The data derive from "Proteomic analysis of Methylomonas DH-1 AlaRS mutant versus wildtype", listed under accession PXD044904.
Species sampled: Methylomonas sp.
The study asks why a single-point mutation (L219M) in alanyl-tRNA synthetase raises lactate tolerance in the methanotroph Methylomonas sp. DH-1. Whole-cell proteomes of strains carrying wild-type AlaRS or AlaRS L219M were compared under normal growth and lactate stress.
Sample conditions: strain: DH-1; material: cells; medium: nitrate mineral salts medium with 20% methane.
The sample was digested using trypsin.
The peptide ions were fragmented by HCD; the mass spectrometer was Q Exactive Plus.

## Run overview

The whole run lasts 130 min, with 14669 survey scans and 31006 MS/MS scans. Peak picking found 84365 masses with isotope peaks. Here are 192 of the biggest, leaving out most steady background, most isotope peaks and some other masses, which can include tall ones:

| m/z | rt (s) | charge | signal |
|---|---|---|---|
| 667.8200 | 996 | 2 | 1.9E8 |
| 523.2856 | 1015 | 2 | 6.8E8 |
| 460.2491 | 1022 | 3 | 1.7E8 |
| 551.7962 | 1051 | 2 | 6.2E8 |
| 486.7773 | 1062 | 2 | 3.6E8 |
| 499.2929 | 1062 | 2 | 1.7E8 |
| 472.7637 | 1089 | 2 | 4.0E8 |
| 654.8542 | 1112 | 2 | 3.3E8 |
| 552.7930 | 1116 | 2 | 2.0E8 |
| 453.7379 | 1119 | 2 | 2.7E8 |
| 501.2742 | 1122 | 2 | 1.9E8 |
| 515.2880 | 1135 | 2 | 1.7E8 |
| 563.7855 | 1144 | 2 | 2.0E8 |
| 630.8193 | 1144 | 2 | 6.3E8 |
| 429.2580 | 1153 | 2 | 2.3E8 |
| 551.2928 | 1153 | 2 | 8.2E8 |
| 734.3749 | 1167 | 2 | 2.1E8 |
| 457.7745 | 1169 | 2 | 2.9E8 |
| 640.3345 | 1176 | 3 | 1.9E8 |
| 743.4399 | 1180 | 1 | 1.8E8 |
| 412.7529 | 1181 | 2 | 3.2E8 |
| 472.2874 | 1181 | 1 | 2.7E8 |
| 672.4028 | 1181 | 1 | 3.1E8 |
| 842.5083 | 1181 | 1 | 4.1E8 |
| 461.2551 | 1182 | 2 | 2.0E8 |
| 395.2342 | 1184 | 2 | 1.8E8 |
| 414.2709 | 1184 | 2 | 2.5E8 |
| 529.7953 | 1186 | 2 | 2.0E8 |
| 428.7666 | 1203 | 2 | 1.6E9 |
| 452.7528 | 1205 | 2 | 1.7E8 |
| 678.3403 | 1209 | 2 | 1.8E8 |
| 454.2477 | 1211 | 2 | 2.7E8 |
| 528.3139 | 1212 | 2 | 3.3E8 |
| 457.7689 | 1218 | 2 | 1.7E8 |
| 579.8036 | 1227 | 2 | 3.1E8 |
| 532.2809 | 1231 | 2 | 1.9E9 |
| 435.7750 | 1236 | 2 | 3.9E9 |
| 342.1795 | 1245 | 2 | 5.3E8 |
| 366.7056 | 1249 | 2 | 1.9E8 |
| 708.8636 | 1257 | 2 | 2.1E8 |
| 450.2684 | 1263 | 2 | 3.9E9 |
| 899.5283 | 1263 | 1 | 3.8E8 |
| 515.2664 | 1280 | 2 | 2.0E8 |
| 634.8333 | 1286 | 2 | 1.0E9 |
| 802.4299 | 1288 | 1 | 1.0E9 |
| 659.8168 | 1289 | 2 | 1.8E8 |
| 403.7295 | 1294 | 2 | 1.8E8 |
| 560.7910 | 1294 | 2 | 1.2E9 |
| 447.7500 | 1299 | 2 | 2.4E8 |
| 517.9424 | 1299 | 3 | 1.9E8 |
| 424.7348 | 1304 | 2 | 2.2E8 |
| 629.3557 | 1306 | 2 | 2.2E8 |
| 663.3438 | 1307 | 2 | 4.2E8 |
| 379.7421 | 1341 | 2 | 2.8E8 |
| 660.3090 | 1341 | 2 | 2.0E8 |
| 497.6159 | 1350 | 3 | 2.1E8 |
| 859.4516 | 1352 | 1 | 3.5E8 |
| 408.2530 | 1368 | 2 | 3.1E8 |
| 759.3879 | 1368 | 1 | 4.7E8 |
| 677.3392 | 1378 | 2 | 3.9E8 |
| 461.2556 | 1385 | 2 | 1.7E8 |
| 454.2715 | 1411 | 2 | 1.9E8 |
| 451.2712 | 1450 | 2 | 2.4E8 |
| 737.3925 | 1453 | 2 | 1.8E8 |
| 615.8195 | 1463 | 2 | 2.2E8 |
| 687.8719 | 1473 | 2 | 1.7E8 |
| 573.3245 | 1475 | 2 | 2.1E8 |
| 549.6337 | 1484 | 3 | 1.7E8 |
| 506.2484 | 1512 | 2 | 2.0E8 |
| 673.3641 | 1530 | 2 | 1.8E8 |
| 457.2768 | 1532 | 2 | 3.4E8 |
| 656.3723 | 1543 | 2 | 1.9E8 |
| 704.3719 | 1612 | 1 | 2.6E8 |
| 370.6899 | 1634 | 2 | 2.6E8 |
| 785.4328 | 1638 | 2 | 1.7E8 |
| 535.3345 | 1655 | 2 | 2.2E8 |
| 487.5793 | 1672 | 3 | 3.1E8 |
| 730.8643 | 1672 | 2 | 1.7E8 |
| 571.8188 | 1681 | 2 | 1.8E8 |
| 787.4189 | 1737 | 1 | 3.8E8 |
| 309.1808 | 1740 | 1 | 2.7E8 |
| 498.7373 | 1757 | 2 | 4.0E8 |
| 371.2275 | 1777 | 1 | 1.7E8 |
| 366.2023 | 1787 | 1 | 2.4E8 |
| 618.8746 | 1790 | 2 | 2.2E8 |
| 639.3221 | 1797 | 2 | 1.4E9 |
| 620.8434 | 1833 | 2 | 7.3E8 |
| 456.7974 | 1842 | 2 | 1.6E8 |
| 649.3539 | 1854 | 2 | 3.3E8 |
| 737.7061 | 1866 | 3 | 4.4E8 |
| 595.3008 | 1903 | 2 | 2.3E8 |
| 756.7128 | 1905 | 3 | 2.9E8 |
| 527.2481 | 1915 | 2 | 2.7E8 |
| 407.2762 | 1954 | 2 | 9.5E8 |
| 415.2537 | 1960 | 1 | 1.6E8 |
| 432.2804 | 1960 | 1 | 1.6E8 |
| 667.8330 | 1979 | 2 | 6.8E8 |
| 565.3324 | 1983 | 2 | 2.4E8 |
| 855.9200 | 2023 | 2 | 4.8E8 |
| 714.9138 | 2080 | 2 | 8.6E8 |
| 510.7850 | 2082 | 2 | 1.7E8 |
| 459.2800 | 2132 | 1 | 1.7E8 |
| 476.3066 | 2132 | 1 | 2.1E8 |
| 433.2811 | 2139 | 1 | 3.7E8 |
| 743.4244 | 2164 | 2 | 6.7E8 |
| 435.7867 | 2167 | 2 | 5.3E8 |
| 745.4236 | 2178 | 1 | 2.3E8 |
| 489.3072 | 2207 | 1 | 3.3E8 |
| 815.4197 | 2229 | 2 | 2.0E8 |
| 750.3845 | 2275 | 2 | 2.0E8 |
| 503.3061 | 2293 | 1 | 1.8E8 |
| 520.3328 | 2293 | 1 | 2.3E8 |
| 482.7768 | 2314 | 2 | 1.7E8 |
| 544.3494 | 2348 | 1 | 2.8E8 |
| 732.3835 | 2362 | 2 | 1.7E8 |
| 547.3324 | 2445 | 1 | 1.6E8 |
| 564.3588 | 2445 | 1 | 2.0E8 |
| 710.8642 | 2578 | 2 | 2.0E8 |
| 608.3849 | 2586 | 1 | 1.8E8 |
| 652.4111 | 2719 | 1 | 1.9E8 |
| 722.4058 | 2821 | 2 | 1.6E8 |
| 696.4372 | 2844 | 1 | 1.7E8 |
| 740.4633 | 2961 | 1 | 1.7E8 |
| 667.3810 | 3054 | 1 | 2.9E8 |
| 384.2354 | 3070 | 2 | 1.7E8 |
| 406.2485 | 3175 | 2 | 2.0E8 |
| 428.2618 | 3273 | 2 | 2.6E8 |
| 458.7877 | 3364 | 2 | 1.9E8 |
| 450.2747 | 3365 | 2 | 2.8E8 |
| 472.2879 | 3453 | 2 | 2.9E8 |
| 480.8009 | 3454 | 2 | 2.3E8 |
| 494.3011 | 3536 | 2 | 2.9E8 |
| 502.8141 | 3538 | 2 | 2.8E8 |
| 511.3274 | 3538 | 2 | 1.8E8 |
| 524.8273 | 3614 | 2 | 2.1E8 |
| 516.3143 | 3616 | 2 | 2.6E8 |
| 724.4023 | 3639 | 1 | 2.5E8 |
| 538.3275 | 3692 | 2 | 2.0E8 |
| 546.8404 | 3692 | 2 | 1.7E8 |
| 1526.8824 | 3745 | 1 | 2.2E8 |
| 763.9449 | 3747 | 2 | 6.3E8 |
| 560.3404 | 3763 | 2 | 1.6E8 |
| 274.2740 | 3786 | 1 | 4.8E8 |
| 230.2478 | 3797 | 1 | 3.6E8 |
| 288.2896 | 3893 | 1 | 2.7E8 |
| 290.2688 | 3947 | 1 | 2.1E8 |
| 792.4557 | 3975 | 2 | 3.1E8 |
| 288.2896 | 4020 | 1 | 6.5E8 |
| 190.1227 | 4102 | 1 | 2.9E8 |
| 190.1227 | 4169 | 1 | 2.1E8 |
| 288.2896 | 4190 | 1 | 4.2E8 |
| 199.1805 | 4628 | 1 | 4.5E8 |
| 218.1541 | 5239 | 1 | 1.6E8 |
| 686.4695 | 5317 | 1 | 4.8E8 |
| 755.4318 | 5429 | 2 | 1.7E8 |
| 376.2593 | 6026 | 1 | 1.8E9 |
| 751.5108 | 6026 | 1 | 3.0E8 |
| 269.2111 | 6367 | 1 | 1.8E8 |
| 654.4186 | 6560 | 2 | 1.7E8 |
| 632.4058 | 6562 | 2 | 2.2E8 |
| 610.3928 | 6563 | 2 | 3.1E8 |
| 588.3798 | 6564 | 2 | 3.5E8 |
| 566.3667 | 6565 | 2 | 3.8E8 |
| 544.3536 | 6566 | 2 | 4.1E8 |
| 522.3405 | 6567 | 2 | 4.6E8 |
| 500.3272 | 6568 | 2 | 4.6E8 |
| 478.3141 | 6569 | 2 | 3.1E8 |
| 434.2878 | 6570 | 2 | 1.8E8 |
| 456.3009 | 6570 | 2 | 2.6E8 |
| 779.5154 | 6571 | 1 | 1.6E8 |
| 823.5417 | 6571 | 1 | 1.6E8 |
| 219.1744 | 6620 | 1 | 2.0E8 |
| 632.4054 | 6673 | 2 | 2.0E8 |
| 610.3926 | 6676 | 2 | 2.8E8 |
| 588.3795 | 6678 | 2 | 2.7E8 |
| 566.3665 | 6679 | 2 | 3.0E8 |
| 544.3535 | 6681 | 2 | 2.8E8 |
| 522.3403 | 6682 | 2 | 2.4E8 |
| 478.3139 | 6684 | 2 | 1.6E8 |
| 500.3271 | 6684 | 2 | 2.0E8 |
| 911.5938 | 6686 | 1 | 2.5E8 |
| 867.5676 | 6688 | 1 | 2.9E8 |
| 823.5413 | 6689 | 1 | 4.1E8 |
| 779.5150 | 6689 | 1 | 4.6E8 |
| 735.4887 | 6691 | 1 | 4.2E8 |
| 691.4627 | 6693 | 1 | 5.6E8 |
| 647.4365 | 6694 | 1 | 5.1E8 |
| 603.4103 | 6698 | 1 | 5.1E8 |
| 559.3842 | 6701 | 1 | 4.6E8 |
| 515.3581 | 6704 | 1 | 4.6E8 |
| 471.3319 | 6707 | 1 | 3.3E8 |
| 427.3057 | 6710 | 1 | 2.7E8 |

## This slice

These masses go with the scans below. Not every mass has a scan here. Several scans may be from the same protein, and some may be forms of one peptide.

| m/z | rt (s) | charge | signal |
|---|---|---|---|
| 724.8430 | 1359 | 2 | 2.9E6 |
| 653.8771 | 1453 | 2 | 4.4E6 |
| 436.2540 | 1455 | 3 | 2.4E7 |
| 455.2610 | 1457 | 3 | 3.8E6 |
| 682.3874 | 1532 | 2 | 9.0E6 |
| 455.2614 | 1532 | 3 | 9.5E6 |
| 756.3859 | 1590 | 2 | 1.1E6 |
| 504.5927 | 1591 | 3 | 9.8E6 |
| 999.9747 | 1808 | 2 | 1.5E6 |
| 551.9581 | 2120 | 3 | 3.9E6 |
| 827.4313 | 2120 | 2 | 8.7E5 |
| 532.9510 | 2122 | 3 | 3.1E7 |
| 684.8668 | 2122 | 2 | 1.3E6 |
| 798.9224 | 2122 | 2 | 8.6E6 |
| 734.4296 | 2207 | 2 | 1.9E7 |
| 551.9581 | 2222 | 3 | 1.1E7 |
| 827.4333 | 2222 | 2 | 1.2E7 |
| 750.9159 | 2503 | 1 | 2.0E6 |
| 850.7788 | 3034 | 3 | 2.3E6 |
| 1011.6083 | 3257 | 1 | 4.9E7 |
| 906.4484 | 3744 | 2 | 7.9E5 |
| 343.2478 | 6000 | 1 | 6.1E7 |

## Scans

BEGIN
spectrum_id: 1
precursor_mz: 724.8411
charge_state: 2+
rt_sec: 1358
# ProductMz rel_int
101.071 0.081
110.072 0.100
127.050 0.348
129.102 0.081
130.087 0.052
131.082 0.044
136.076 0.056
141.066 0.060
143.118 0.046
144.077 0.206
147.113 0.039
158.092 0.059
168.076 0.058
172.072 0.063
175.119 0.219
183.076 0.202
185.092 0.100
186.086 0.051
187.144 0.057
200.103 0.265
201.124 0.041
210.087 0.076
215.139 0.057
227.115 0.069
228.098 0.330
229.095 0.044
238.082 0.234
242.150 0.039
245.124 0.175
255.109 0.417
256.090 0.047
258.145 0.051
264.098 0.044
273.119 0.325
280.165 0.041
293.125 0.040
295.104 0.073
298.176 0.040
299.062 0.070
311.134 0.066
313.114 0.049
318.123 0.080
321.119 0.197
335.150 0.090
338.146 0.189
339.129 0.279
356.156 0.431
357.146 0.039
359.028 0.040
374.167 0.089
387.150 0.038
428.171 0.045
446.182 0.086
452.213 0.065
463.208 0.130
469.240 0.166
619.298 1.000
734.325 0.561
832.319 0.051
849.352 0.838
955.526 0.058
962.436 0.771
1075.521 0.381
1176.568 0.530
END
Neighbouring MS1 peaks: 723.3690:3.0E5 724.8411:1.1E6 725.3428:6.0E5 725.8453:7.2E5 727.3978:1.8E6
Fragment annotation:
101.071: imm Q
144.077: a1
158.092: y1-NH3
172.072: b1
175.119: y1
187.144: int. TL-CO
215.139: int. TL
245.124: a2
255.109: b2-H2O
256.090: b2-NH3
273.119: b2
318.123: y2-NH3
335.150: y2
356.156: b3-H2O
374.167: b3
387.150: int. DDGV
446.182: y3-NH3
463.208: y3
469.240: b4-H2O
619.298: y5
734.325: y6
832.319: y7-NH3
849.352: y7
962.436: y8
1075.521: y9
1176.568: y10
Best hit: [Carbamidomethyl]-NTTLIDDGVQC[Carbamidomethyl]R, highly likely
Source protein: Nitrite reductase large subunit (A1356_00385, A0AA91I5J4, Methylomonas koyamae)

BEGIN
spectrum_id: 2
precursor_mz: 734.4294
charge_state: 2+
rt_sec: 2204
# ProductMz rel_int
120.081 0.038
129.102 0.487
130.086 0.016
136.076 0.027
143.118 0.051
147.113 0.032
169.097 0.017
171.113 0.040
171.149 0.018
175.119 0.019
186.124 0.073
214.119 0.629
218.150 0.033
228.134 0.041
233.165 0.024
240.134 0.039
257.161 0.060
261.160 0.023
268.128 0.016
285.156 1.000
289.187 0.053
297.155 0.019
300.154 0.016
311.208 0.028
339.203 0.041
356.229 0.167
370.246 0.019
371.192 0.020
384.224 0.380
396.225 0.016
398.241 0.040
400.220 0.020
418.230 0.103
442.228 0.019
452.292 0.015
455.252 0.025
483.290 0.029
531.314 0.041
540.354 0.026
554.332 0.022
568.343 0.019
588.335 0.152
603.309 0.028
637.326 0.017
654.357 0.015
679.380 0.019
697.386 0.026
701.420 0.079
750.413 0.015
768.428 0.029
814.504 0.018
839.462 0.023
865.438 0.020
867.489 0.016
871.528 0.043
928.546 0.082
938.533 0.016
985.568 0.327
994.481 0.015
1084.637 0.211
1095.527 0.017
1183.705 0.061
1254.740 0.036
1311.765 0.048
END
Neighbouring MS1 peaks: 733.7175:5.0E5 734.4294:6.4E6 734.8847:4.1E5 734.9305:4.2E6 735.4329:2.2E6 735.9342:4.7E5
Fragment annotation:
129.102: a1
130.086: y1-NH3
143.118: int. AV-CO
147.113: y1
171.113: int. AV
186.124: a2
214.119: b2
218.150: y2
228.134: int. GAV
257.161: a3
285.156: b3
289.187: y3
300.154: int. GLE
356.229: a4
371.192: int. GLEA
384.224: b4
400.220: y4-H2O
418.230: y4
483.290: b5
531.314: y5
588.335: y6
654.357: b8
701.420: y7
814.504: y8
871.528: y9
928.546: y10
985.568: y11
1084.637: y12
1183.705: y13
1254.740: y14
1311.765: y15
Best hit: [Carbamidomethyl]-VGAVVGGGLLGLEAAK, highly likely
Source protein: Nitrite reductase large subunit (A1356_00385, A0AA91I5J4, Methylomonas koyamae)

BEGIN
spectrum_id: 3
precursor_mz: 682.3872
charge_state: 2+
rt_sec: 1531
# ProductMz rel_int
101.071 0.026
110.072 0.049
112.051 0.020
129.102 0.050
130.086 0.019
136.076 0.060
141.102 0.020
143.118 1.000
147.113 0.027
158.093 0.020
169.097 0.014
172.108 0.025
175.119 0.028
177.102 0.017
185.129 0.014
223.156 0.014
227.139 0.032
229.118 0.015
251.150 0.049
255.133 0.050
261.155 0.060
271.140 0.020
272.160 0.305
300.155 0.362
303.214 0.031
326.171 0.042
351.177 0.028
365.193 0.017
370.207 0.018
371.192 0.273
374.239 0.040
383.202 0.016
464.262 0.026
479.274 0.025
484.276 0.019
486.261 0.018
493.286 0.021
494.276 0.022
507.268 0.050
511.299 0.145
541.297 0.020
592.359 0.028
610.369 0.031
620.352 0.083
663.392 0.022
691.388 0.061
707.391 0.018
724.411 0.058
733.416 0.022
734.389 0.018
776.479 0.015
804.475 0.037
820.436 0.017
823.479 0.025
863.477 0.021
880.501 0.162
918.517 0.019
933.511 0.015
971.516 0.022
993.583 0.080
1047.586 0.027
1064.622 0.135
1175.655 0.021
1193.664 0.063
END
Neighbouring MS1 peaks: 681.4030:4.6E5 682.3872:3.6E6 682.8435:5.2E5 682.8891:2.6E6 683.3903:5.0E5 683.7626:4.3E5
Fragment annotation:
110.072: imm H
129.102: y1-H2O
130.086: y1-NH3
143.118: a1
147.113: y1
185.129: int. AL
223.156: int. HL-CO
251.150: int. HL
261.155: y2
271.140: int. GVN
272.160: a2
300.155: b2
351.177: int. NVH
365.193: int. HLN
370.207: int. GVNV
371.192: b3
374.239: y3
464.262: int. NVHL
484.276: b4
493.286: y4-H2O
494.276: y4-NH3
511.299: y4
541.297: b5
610.369: y5
724.411: y6
823.479: y7
863.477: y8-NH3
880.501: y8
993.583: y9
1047.586: y10-NH3
1064.622: y10
1175.655: y11-H2O
1193.664: y11
Best hit: [Carbamidomethyl]-IEALGVNVHLNK, highly likely
Source protein: Nitrite reductase large subunit (A1356_00385, A0AA91I5J4, Methylomonas koyamae)

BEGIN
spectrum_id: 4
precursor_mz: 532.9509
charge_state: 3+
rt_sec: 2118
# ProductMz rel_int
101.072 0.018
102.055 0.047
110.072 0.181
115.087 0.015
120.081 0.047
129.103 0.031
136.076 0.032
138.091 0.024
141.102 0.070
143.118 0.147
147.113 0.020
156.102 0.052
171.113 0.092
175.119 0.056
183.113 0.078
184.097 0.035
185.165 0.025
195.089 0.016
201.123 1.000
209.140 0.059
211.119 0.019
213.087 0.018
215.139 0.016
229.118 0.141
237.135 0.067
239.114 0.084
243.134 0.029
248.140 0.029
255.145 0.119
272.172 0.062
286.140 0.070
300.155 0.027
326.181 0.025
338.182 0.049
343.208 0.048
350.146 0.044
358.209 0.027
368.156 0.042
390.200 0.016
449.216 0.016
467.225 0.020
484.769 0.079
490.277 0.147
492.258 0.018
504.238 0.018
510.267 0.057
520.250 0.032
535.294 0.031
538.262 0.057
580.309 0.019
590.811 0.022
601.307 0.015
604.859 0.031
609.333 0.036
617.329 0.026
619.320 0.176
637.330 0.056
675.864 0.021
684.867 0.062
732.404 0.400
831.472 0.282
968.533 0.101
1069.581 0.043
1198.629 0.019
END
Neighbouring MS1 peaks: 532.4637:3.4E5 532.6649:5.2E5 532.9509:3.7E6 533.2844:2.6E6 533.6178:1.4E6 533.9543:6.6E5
Fragment annotation:
102.055: imm E
110.072: imm H
120.081: imm F
143.118: int. LG-CO
171.113: int. LG
175.119: y1
201.123: a2
209.140: int. HV-CO
211.119: int. TH-CO
215.139: int. LE-CO
229.118: b2
237.135: int. HV
239.114: int. TH
243.134: int. LE
255.145: y2-NH3
272.172: y2
286.140: b3
300.155: int. GLE
326.181: y3-NH3
338.182: int. THV
343.208: y3
350.146: int. ETH-H2O
368.156: int. ETH
390.200: int. IEF
467.225: int. ETHV
484.769: y8++
490.277: y4
535.294: y9++
590.811: y10-H2O++
601.307: y5-H2O
619.320: y5
675.864: y12-H2O++
684.867: y12++
732.404: y6
831.472: y7
968.533: y8
1069.581: y9
1198.629: y10
Best hit: DLGLETHVIEFAPR, almost certain
Source protein: Nitrite reductase large subunit (A1356_00385, A0AA91I5J4, Methylomonas koyamae)

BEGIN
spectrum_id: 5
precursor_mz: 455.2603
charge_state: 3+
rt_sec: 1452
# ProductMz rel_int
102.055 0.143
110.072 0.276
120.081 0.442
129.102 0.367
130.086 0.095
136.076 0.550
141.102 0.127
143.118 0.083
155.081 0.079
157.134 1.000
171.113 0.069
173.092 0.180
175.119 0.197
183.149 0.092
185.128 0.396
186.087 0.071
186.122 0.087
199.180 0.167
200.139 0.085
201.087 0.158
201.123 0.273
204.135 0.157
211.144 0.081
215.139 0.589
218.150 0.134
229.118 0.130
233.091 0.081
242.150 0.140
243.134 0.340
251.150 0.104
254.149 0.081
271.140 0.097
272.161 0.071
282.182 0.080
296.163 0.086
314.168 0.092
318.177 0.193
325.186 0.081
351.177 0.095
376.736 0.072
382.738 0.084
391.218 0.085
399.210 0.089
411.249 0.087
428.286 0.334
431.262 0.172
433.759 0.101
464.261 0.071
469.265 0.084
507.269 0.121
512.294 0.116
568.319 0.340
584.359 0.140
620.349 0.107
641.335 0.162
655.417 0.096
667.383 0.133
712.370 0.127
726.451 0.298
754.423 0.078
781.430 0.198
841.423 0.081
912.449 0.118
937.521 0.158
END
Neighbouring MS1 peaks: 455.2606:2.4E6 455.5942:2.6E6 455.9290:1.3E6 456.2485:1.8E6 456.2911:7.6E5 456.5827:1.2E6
Fragment annotation: nothing assigned
Best hit: no confident match

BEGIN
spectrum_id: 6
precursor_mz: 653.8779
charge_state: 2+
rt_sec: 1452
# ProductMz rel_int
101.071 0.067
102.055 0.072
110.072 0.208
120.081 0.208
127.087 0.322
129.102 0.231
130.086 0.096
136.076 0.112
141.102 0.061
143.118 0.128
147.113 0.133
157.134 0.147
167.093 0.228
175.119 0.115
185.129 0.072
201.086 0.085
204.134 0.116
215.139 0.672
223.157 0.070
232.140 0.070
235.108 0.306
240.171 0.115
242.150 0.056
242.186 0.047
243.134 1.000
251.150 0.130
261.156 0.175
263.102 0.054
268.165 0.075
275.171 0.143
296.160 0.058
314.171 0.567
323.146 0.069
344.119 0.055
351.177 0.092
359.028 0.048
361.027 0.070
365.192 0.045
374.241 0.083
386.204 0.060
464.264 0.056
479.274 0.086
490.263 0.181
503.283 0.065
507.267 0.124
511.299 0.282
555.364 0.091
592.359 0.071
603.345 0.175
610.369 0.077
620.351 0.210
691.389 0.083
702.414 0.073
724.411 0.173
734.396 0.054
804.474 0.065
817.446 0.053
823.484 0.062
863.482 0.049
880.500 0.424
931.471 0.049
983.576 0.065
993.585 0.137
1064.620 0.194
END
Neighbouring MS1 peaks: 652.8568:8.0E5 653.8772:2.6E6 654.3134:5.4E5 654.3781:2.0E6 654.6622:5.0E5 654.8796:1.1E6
Compared with scan 3, the neutral mass is about 57.02 Da lighter. Shared peaks include that scan's y3, y4, y5, y6, y7, y8, y9 and y10. Moved by the same mass: scan 3's b2 to 243.134, b3 to 314.171.
Fragment annotation:
102.055: imm E
110.072: imm H
129.102: y1-H2O
130.086: y1-NH3
147.113: y1
157.134: int. AL-CO
185.129: int. AL
201.086: int. EA
215.139: a2
223.157: int. HL-CO
242.150: int. ALG
243.134: b2
251.150: int. HL
261.156: y2
296.160: b3-H2O
314.171: b3
351.177: int. NVH
365.192: int. HLN
374.241: y3
464.264: int. NVHL
511.299: y4
610.369: y5
724.411: y6
823.484: y7
863.482: y8-NH3
880.500: y8
993.585: y9
1064.620: y10
Best hit: IEALGVNVHLNK, almost certain
Source protein: Nitrite reductase large subunit (A1356_00385, A0AA91I5J4, Methylomonas koyamae)

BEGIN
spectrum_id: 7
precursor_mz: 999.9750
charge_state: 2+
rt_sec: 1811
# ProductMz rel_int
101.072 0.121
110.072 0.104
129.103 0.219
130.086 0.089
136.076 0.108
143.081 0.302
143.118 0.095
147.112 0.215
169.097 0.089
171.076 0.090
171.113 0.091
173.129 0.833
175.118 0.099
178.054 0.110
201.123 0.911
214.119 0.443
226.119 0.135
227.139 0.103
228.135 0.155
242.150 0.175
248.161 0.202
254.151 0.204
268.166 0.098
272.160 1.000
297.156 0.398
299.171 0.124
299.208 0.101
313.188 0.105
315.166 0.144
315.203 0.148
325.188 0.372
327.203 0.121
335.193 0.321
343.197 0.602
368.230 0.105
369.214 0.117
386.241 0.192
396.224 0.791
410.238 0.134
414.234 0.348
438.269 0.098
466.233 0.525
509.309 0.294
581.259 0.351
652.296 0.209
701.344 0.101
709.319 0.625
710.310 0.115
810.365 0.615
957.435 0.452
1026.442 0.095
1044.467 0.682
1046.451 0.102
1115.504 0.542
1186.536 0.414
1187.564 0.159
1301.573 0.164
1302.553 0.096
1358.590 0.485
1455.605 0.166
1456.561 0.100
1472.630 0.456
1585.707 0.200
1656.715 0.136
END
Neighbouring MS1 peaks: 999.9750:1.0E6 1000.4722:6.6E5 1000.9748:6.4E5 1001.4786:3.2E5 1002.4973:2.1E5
Fragment annotation:
129.103: y1-H2O
130.086: y1-NH3
143.081: int. AA
143.118: int. VA-CO
147.112: y1
171.113: int. VA
173.129: a2
201.123: b2
214.119: int. AAA
228.135: int. LN
242.150: int. VAA
248.161: y2
254.151: b3-H2O
272.160: b3
299.171: int. ALN
313.188: int. VAAA
315.203: a4
325.188: b4-H2O
327.203: int. AAAL
335.193: y3
343.197: b4
386.241: a5
396.224: b5-H2O
414.234: b5
466.233: y4
509.309: b6-H2O
581.259: y5
652.296: y6
709.319: y7
810.365: y8
957.435: y9
1044.467: y10
1115.504: y11
1186.536: y12
1301.573: y13
1358.590: y14
1455.605: y15-NH3
1472.630: y15
1585.707: y16
Best hit: TVAAALNGDAASFTGADMSTK, almost certain
Source protein: Nitrite reductase large subunit (A1356_00385, A0AA91I5J4, Methylomonas koyamae)

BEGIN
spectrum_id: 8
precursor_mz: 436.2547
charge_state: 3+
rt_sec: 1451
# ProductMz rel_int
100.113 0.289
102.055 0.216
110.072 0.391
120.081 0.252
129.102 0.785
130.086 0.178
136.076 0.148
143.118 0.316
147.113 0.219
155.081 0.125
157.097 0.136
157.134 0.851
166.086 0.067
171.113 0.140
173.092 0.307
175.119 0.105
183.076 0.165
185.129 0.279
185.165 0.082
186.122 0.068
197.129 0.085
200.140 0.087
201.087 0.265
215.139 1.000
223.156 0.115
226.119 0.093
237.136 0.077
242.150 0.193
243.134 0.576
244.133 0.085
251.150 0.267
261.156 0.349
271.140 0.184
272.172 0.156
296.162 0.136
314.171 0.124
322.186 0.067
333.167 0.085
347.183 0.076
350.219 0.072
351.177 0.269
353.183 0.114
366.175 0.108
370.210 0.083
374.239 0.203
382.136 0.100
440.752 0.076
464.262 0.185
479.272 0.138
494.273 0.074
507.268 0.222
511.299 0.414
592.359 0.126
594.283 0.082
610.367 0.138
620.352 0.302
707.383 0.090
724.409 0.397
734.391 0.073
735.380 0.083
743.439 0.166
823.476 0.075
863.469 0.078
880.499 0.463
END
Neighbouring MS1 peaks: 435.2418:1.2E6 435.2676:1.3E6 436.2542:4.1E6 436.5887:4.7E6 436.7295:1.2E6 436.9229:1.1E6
The same neutral mass as scan 6, in a different charge state and at about the same time. Recurring here: that scan's y1, y2, y3, y4, y5, y6, y7 and y8.
Fragment annotation:
102.055: imm E
110.072: imm H
129.102: y1-H2O
130.086: y1-NH3
147.113: y1
215.139: a2
242.150: int. ALG
243.134: b2
261.156: y2
271.140: int. GVN
296.162: b3-H2O
314.171: b3
350.219: int. VHL
351.177: int. NVH
370.210: int. GVNV
374.239: y3
440.752: y8++
464.262: int. NVHL
494.273: y4-NH3
511.299: y4
610.367: y5
707.383: y6-NH3
724.409: y6
823.476: y7
863.469: y8-NH3
880.499: y8
Best hit: IEALGVNVHLNK, almost certain
Source protein: Nitrite reductase large subunit (A1356_00385, A0AA91I5J4, Methylomonas koyamae)

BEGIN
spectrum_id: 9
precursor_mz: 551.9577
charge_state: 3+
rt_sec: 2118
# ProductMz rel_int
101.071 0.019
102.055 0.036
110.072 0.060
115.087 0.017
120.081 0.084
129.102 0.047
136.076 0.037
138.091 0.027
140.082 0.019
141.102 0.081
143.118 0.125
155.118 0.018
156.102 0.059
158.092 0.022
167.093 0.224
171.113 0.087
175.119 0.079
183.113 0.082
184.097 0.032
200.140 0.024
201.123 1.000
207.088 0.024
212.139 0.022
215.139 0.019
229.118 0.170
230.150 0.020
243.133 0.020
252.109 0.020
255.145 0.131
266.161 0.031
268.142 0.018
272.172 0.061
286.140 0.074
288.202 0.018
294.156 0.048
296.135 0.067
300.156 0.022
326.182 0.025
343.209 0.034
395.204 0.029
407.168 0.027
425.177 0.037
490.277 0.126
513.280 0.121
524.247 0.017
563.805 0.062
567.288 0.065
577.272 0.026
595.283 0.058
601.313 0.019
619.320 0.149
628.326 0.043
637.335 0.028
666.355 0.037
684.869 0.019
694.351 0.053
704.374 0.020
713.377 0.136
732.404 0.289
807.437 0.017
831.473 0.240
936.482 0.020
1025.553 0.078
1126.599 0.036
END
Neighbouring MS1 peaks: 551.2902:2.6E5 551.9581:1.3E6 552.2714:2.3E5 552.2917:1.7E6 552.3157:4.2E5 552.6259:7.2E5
Relative to scan 4, this peptide measures about 57.02 Da heavier. Recurring here: that scan's b3, y1, y2, y3, y4, y5, y6 and y7. Shifted by that mass, divided by the ion's charge: that scan's y8 to 1025.553, y8++ to 513.280, y9 to 1126.599, y9++ to 563.805, y12++ to 713.377.
Fragment annotation:
102.055: imm E
110.072: imm H
120.081: imm F
143.118: int. LG-CO
158.092: y1-NH3
171.113: int. LG
175.119: y1
201.123: a2
215.139: int. LE-CO
229.118: b2
243.133: int. LE
255.145: y2-NH3
266.161: int. H[Carbamidomethyl]V-CO
268.142: int. TH[Carbamidomethyl]-CO
272.172: y2
286.140: b3
294.156: int. H[Carbamidomethyl]V
296.135: int. TH[Carbamidomethyl]
300.156: int. GLE
326.182: y3-NH3
343.209: y3
395.204: int. TH[Carbamidomethyl]V
407.168: int. ETH[Carbamidomethyl]-H2O
425.177: int. ETH[Carbamidomethyl]
490.277: y4
513.280: y8++
524.247: int. ETH[Carbamidomethyl]V
563.805: y9++
601.313: y5-H2O
619.320: y5
628.326: y10++
684.869: y11++
704.374: y12-H2O++
713.377: y12++
732.404: y6
831.473: y7
1025.553: y8
1126.599: y9
Best hit: DLGLETH[Carbamidomethyl]VIEFAPR, highly likely
Source protein: Nitrite reductase large subunit (A1356_00385, A0AA91I5J4, Methylomonas koyamae)

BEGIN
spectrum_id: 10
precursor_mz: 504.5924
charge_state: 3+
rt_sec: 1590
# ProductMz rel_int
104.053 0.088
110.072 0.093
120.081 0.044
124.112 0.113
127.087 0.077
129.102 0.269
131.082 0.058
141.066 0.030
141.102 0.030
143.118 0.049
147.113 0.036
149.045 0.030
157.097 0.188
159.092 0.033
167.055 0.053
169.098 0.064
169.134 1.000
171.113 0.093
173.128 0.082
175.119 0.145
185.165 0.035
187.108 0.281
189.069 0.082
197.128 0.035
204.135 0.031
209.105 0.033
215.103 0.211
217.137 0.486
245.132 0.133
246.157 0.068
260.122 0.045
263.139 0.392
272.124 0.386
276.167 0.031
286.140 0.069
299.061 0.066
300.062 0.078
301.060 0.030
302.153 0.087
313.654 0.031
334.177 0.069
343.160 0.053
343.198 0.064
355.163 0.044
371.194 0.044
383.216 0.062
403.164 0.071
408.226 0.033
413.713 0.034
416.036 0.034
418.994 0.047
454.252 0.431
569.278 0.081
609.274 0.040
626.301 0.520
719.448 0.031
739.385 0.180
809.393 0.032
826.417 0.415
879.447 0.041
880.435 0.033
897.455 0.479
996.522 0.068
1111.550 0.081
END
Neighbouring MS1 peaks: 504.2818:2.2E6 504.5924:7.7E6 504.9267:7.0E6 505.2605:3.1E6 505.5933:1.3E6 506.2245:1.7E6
Fragment annotation:
104.053: imm M
110.072: imm H
129.102: int. GV-CO
143.118: int. VA-CO
157.097: int. GV
171.113: int. VA
175.119: y1
187.108: int. VD-CO
189.069: int. MG
209.105: int. AH
215.103: int. VD
217.137: a2
245.132: b2
246.157: y2
272.124: int. GVD
286.140: int. DVA
302.153: b3
313.654: y6++
371.194: int. GVDV
383.216: y3
403.164: int. MGVD
413.713: y8++
454.252: y4
569.278: y5
609.274: y6-NH3
626.301: y6
739.385: y7
809.393: y8-NH3
826.417: y8
879.447: y9-H2O
880.435: y9-NH3
897.455: y9
996.522: y10
1111.550: y11
Best hit: LMGVDVASIGDAHAR, almost certain
Source protein: Nitrite reductase large subunit (A1356_00385, A0AA91I5J4, Methylomonas koyamae)

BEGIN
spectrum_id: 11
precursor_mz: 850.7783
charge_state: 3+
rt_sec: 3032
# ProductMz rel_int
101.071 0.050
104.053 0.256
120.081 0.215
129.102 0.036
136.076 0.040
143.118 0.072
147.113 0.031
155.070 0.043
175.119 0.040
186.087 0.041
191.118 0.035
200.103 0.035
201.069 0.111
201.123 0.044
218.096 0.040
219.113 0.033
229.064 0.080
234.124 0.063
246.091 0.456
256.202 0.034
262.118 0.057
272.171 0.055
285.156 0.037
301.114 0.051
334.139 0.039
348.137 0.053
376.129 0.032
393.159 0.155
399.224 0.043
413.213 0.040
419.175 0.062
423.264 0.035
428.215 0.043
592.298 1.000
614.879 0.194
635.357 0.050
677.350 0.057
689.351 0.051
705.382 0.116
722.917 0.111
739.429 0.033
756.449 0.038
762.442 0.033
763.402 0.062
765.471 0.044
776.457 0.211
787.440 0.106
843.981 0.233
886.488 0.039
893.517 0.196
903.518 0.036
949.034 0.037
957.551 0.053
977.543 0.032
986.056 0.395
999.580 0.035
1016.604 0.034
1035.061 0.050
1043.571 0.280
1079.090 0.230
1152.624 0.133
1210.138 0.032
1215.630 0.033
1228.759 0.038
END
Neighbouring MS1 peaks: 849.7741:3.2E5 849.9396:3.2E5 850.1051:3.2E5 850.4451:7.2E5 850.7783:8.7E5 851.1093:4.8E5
Fragment annotation:
101.071: imm Q
104.053: imm M
120.081: imm F
175.119: y1
186.087: int. GQ
191.118: int. FA-CO
218.096: a2
219.113: int. FA
229.064: b2-NH3
234.124: int. NF-CO
246.091: b2
262.118: int. NF
272.171: y2
285.156: int. GQV
301.114: int. DGQ
334.139: int. FAD
393.159: b3
614.879: y11++
722.917: y13++
739.429: y7-NH3
756.449: y7
787.440: y14++
843.981: y15++
886.488: y8-NH3
893.517: y16++
903.518: y8
949.034: y17-NH3++
957.551: y17++
977.543: y18-NH3++
986.056: y18++
999.580: y9-NH3
1016.604: y9
1035.061: y19-NH3++
1043.571: y19++
1079.090: y20++
1152.624: y21++
1228.759: y11
Best hit: MNFADGQVLETDIVLFSAGIRPR as its M+1 isotope, almost certain
Source protein: Nitrite reductase large subunit (A1356_00385, A0AA91I5J4, Methylomonas koyamae)

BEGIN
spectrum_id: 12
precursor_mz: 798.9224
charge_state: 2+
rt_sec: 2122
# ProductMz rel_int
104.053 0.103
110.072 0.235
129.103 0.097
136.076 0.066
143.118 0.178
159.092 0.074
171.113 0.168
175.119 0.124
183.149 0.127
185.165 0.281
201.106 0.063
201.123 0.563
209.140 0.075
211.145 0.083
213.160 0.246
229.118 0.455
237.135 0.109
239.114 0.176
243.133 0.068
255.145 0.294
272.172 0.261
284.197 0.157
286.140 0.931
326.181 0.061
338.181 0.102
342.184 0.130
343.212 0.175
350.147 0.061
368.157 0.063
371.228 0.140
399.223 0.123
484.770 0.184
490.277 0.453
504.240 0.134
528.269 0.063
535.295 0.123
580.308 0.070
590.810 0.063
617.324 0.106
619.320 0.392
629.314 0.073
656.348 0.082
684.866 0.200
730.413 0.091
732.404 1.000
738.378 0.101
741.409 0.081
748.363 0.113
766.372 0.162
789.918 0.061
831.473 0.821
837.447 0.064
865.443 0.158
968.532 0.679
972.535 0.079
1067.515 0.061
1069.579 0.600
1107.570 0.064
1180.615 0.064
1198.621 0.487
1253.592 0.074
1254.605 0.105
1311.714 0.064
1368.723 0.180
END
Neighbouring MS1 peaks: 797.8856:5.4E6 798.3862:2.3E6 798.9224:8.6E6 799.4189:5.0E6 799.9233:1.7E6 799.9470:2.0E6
The same neutral mass as scan 4, at another charge and at about the same time. Shared peaks include scan 4's y6, y7, y8, y8++, y9, y9++, y10 and y12++.
Fragment annotation:
110.072: imm H
143.118: int. LG-CO
171.113: int. LG
175.119: y1
201.123: a2
209.140: int. HV-CO
229.118: b2
237.135: int. HV
239.114: int. TH
243.133: int. LE
255.145: y2-NH3
272.172: y2
286.140: b3
326.181: y3-NH3
338.181: int. THV
343.212: y3
350.147: int. ETH-H2O
368.157: int. ETH
371.228: a4
399.223: b4
484.770: y8++
490.277: y4
528.269: b5
535.295: y9++
590.810: y10-H2O++
619.320: y5
629.314: b6
684.866: y12++
732.404: y6
738.378: a7
741.409: y13++
748.363: b7-H2O
766.372: b7
789.918: precursor-H2O++
831.473: y7
837.447: a8
865.443: b8
968.532: y8
1069.579: y9
1107.570: b10
1180.615: y10-H2O
1198.621: y10
1311.714: y11
1368.723: y12
Best hit: DLGLETHVIEFAPR, almost certain
Source protein: Nitrite reductase large subunit (A1356_00385, A0AA91I5J4, Methylomonas koyamae)
Probable co-eluting peptide: LVAAGDVEILINNEK, charge 2, m/z 799.44; its peaks: b2 213.160, b3 284.197, y4 504.240, y5 617.324, y6 730.413, y8 972.535

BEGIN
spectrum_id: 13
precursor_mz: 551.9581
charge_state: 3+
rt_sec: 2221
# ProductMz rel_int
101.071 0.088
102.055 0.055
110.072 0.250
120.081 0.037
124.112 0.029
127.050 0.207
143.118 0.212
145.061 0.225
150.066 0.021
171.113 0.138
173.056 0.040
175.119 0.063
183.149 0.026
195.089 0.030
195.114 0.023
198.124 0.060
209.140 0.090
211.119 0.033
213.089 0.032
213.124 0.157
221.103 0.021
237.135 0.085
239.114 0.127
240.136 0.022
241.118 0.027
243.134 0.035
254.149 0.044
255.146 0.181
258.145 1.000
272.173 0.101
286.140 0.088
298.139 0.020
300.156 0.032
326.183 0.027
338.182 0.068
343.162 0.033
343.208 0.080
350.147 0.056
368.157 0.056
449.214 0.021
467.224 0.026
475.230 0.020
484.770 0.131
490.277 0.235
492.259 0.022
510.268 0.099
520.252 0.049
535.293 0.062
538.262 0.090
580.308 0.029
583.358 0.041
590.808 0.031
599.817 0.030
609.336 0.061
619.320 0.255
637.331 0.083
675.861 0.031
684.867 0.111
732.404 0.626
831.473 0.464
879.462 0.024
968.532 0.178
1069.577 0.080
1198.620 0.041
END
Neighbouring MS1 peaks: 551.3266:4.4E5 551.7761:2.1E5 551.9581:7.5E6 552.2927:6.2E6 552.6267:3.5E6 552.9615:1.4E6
The same precursor as scan 9, but 2 min later. A modification may sit on another residue here, which would move the fragments between the two sites. The peaks in common include that scan's y1, y2, y3, y4, y5, y6 and y7.
Fragment annotation:
102.055: imm E
110.072: imm H
120.081: imm F
143.118: int. LG-CO
145.061: a1
171.113: int. LG
173.056: b1
175.119: y1
209.140: int. HV-CO
211.119: int. TH-CO
221.103: int. TH-H2O
237.135: int. HV
239.114: int. TH
243.134: int. LE
255.146: y2-NH3
258.145: a2
272.173: y2
286.140: b2
300.156: int. GLE
326.183: y3-NH3
338.182: int. THV
343.162: b3
343.208: y3
350.147: int. ETH-H2O
368.157: int. ETH
467.224: int. ETHV
484.770: y8++
490.277: y4
535.293: y9++
590.808: y10-H2O++
599.817: y10++
619.320: y5
675.861: y12-H2O++
684.867: y12++
732.404: y6
831.473: y7
968.532: y8
1069.577: y9
1198.620: y10
Best hit: [Carbamidomethyl]-DLGLETHVIEFAPR, highly likely
Source protein: Nitrite reductase large subunit (A1356_00385, A0AA91I5J4, Methylomonas koyamae)

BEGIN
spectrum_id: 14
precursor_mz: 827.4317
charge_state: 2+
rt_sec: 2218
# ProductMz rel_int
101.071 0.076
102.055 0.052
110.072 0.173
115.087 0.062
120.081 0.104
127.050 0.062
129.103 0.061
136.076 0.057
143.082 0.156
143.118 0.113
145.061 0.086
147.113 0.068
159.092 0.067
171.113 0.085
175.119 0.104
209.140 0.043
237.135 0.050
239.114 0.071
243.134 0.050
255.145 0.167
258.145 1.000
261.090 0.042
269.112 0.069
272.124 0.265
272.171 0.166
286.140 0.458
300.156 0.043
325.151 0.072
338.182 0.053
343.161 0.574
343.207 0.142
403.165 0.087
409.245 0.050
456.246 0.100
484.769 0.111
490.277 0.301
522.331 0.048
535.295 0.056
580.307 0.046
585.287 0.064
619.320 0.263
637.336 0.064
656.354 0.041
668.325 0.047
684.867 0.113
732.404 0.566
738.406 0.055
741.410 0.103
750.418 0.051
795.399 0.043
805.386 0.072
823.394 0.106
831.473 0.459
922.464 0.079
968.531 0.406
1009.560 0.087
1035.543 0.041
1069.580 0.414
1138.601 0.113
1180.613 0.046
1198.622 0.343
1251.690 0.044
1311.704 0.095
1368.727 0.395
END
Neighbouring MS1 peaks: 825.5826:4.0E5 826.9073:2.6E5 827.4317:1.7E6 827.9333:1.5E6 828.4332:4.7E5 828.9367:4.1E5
Same neutral mass as scan 9, at another charge, but 2 min later. A modification may sit on another residue here, which would move the fragments between the two sites. Recurring here: that scan's y1, y2, y3, y4, y5, y6 and y7.
Fragment annotation:
102.055: imm E
110.072: imm H
120.081: imm F
143.118: int. LG-CO
145.061: a1
171.113: int. LG
175.119: y1
209.140: int. HV-CO
237.135: int. HV
239.114: int. TH
243.134: int. LE
255.145: y2-NH3
258.145: a2
272.171: y2
286.140: b2
300.156: int. GLE
325.151: b3-H2O
338.182: int. THV
343.161: b3
343.207: y3
456.246: b4
484.769: y8++
490.277: y4
535.295: y9++
585.287: b5
619.320: y5
656.354: y11++
668.325: b6-H2O
684.867: y12++
732.404: y6
741.410: y13++
795.399: a7
805.386: b7-H2O
823.394: b7
831.473: y7
922.464: b8
968.531: y8
1035.543: b9
1069.580: y9
1180.613: y10-H2O
1198.622: y10
1311.704: y11
1368.727: y12
Best hit: [Carbamidomethyl]-DLGLETHVIEFAPR, more likely than not / D[Carbamidomethyl]LGLETHVIEFAPR, less likely
Source protein: Nitrite reductase large subunit (A1356_00385, A0AA91I5J4, Methylomonas koyamae)

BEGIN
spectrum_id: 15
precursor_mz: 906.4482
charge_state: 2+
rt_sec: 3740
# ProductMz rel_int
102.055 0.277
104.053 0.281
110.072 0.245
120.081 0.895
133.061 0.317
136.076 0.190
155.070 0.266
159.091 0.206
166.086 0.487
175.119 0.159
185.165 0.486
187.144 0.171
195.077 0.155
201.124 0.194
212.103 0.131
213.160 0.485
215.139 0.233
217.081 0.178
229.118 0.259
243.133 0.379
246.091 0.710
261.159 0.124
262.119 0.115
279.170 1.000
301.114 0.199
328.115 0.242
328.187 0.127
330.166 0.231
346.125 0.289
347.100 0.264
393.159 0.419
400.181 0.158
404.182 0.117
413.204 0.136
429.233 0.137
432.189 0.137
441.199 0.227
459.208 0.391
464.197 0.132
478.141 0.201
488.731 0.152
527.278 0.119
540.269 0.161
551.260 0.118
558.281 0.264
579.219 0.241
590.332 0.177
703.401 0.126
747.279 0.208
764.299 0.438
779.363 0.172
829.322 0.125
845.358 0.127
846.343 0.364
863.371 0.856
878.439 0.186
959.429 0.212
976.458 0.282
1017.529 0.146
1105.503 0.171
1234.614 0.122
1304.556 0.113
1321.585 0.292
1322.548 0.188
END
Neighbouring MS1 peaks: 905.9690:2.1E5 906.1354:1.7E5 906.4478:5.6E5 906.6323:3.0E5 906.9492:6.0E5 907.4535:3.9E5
Fragment annotation:
102.055: imm E
104.053: imm M
120.081: imm F
166.086: y1
185.165: int. VL-CO
201.124: int. DI-CO
213.160: int. VL
215.139: int. LE-CO
217.081: int. TD
229.118: int. DI
243.133: int. LE
246.091: b2
261.159: y2-H2O
262.119: int. NF
279.170: y2
301.114: int. DGQ
328.115: int. ETD-H2O
328.187: int. DIV
330.166: int. TDI
346.125: int. ETD
393.159: b3
400.181: int. DGQV
429.233: int. TDIV
459.208: int. LETD
464.197: b4
579.219: b5
747.279: b7-NH3
764.299: b7
845.358: b8-H2O
846.343: b8-NH3
863.371: b8
959.429: b9-NH3
976.458: b9
1105.503: b10
1304.556: b12-NH3
1321.585: b12
Best hit: MNFADGQVLETDIVLF, almost certain
Source protein: Nitrite reductase large subunit (A1356_00385, A0AA91I5J4, Methylomonas koyamae)

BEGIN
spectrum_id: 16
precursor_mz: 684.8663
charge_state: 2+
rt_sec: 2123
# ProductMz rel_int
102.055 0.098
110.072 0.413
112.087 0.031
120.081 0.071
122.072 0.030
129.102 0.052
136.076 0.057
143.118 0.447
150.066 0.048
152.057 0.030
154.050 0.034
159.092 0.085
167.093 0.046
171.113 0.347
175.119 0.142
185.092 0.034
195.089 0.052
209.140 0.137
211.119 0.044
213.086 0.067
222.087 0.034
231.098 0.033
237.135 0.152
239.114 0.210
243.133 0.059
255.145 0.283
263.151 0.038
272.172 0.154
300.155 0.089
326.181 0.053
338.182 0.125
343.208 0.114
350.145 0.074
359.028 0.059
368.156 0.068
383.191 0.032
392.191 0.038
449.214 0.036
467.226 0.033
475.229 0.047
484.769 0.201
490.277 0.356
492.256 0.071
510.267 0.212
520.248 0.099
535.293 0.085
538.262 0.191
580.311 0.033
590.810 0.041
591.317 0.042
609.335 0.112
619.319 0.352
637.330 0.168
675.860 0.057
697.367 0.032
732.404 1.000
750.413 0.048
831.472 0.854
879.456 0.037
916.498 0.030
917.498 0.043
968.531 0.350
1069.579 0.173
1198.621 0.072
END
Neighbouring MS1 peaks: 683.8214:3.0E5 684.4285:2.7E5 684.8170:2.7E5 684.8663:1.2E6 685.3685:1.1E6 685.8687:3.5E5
Against scan 12, the neutral mass is about 228.11 Da lighter. The two peak together, so the shorter may have broken off the longer in the ion source. The peaks in common include scan 12's y5, y6, y7, y8, y8++, y9, y9++ and y10. Moved by the same mass: scan 12's b4 to 171.113 (b2 here), b5 to 300.155 (b3 here), b7 to 538.262 (b5 here), b8 to 637.330 (b6 here), b10 to 879.456 (b8 here).
Fragment annotation:
102.055: imm E
110.072: imm H
112.087: imm R-NH3
120.081: imm F
143.118: a2
171.113: b2
175.119: y1
209.140: int. HV-CO
211.119: int. TH-CO
213.086: int. ET-H2O
231.098: int. ET
237.135: int. HV
239.114: int. TH
243.133: int. LE
255.145: y2-NH3
272.172: y2
300.155: b3
326.181: y3-NH3
338.182: int. THV
343.208: y3
350.145: int. ETH-H2O
368.156: int. ETH
383.191: b4-H2O
467.226: int. ETHV
484.769: y8++
490.277: y4
510.267: a5
520.248: b5-H2O
535.293: y9++
538.262: b5
590.810: y10-H2O++
591.317: y10-H2O++ iso1
609.335: a6
619.319: y5
637.330: b6
675.860: precursor-H2O++
732.404: y6
750.413: b7
831.472: y7
879.456: b8
968.531: y8
1069.579: y9
1198.621: y10
Best hit: GLETHVIEFAPR, almost certain
Source protein: Nitrite reductase large subunit (A1356_00385, A0AA91I5J4, Methylomonas koyamae)

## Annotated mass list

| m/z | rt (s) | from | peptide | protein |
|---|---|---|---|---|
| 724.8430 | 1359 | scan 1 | [Carbamidomethyl]-NTTLIDDGVQC[Carbamidomethyl]R | Nitrite reductase large subunit (A0AA91I5J4) |
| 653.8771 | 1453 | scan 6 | IEALGVNVHLNK | Nitrite reductase large subunit (A0AA91I5J4) |
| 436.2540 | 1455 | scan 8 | IEALGVNVHLNK | Nitrite reductase large subunit (A0AA91I5J4) |
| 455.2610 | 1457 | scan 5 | unknown | - |
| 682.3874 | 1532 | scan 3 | [Carbamidomethyl]-IEALGVNVHLNK | Nitrite reductase large subunit (A0AA91I5J4) |
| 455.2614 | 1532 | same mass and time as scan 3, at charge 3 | [Carbamidomethyl]-IEALGVNVHLNK | Nitrite reductase large subunit (A0AA91I5J4) |
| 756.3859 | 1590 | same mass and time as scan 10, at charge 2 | LMGVDVASIGDAHAR | Nitrite reductase large subunit (A0AA91I5J4) |
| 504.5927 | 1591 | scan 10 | LMGVDVASIGDAHAR | Nitrite reductase large subunit (A0AA91I5J4) |
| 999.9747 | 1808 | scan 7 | TVAAALNGDAASFTGADMSTK | Nitrite reductase large subunit (A0AA91I5J4) |
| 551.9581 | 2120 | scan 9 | DLGLETH[Carbamidomethyl]VIEFAPR | Nitrite reductase large subunit (A0AA91I5J4) |
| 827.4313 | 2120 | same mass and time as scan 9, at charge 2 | DLGLETH[Carbamidomethyl]VIEFAPR | Nitrite reductase large subunit (A0AA91I5J4) |
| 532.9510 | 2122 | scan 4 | DLGLETHVIEFAPR | Nitrite reductase large subunit (A0AA91I5J4) |
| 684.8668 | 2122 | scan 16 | GLETHVIEFAPR | Nitrite reductase large subunit (A0AA91I5J4) |
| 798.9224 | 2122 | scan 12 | DLGLETHVIEFAPR | Nitrite reductase large subunit (A0AA91I5J4) |
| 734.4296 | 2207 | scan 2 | [Carbamidomethyl]-VGAVVGGGLLGLEAAK | Nitrite reductase large subunit (A0AA91I5J4) |
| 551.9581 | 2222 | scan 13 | [Carbamidomethyl]-DLGLETHVIEFAPR | Nitrite reductase large subunit (A0AA91I5J4) |
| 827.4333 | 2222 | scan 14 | [Carbamidomethyl]-DLGLETHVIEFAPR (site uncertain) | Nitrite reductase large subunit (A0AA91I5J4) |
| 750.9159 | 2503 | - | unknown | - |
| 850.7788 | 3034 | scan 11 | MNFADGQVLETDIVLFSAGIRPR as its M+1 isotope | Nitrite reductase large subunit (A0AA91I5J4) |
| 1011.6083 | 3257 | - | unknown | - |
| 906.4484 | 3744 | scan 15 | MNFADGQVLETDIVLF | Nitrite reductase large subunit (A0AA91I5J4) |
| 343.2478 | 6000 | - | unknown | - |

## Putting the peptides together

- Scans 1, 2, 3, 4, 6, 7, 8, 9, 10, 11, 12, 13, 14, 15 and 16: 9 peptides of Nitrite reductase large subunit (A1356_00385, A0AA91I5J4, Methylomonas koyamae). These scans cover residues 148-163, 167-180, 198-221, 224-246, 302-322 and 325-339 of its 846 residues.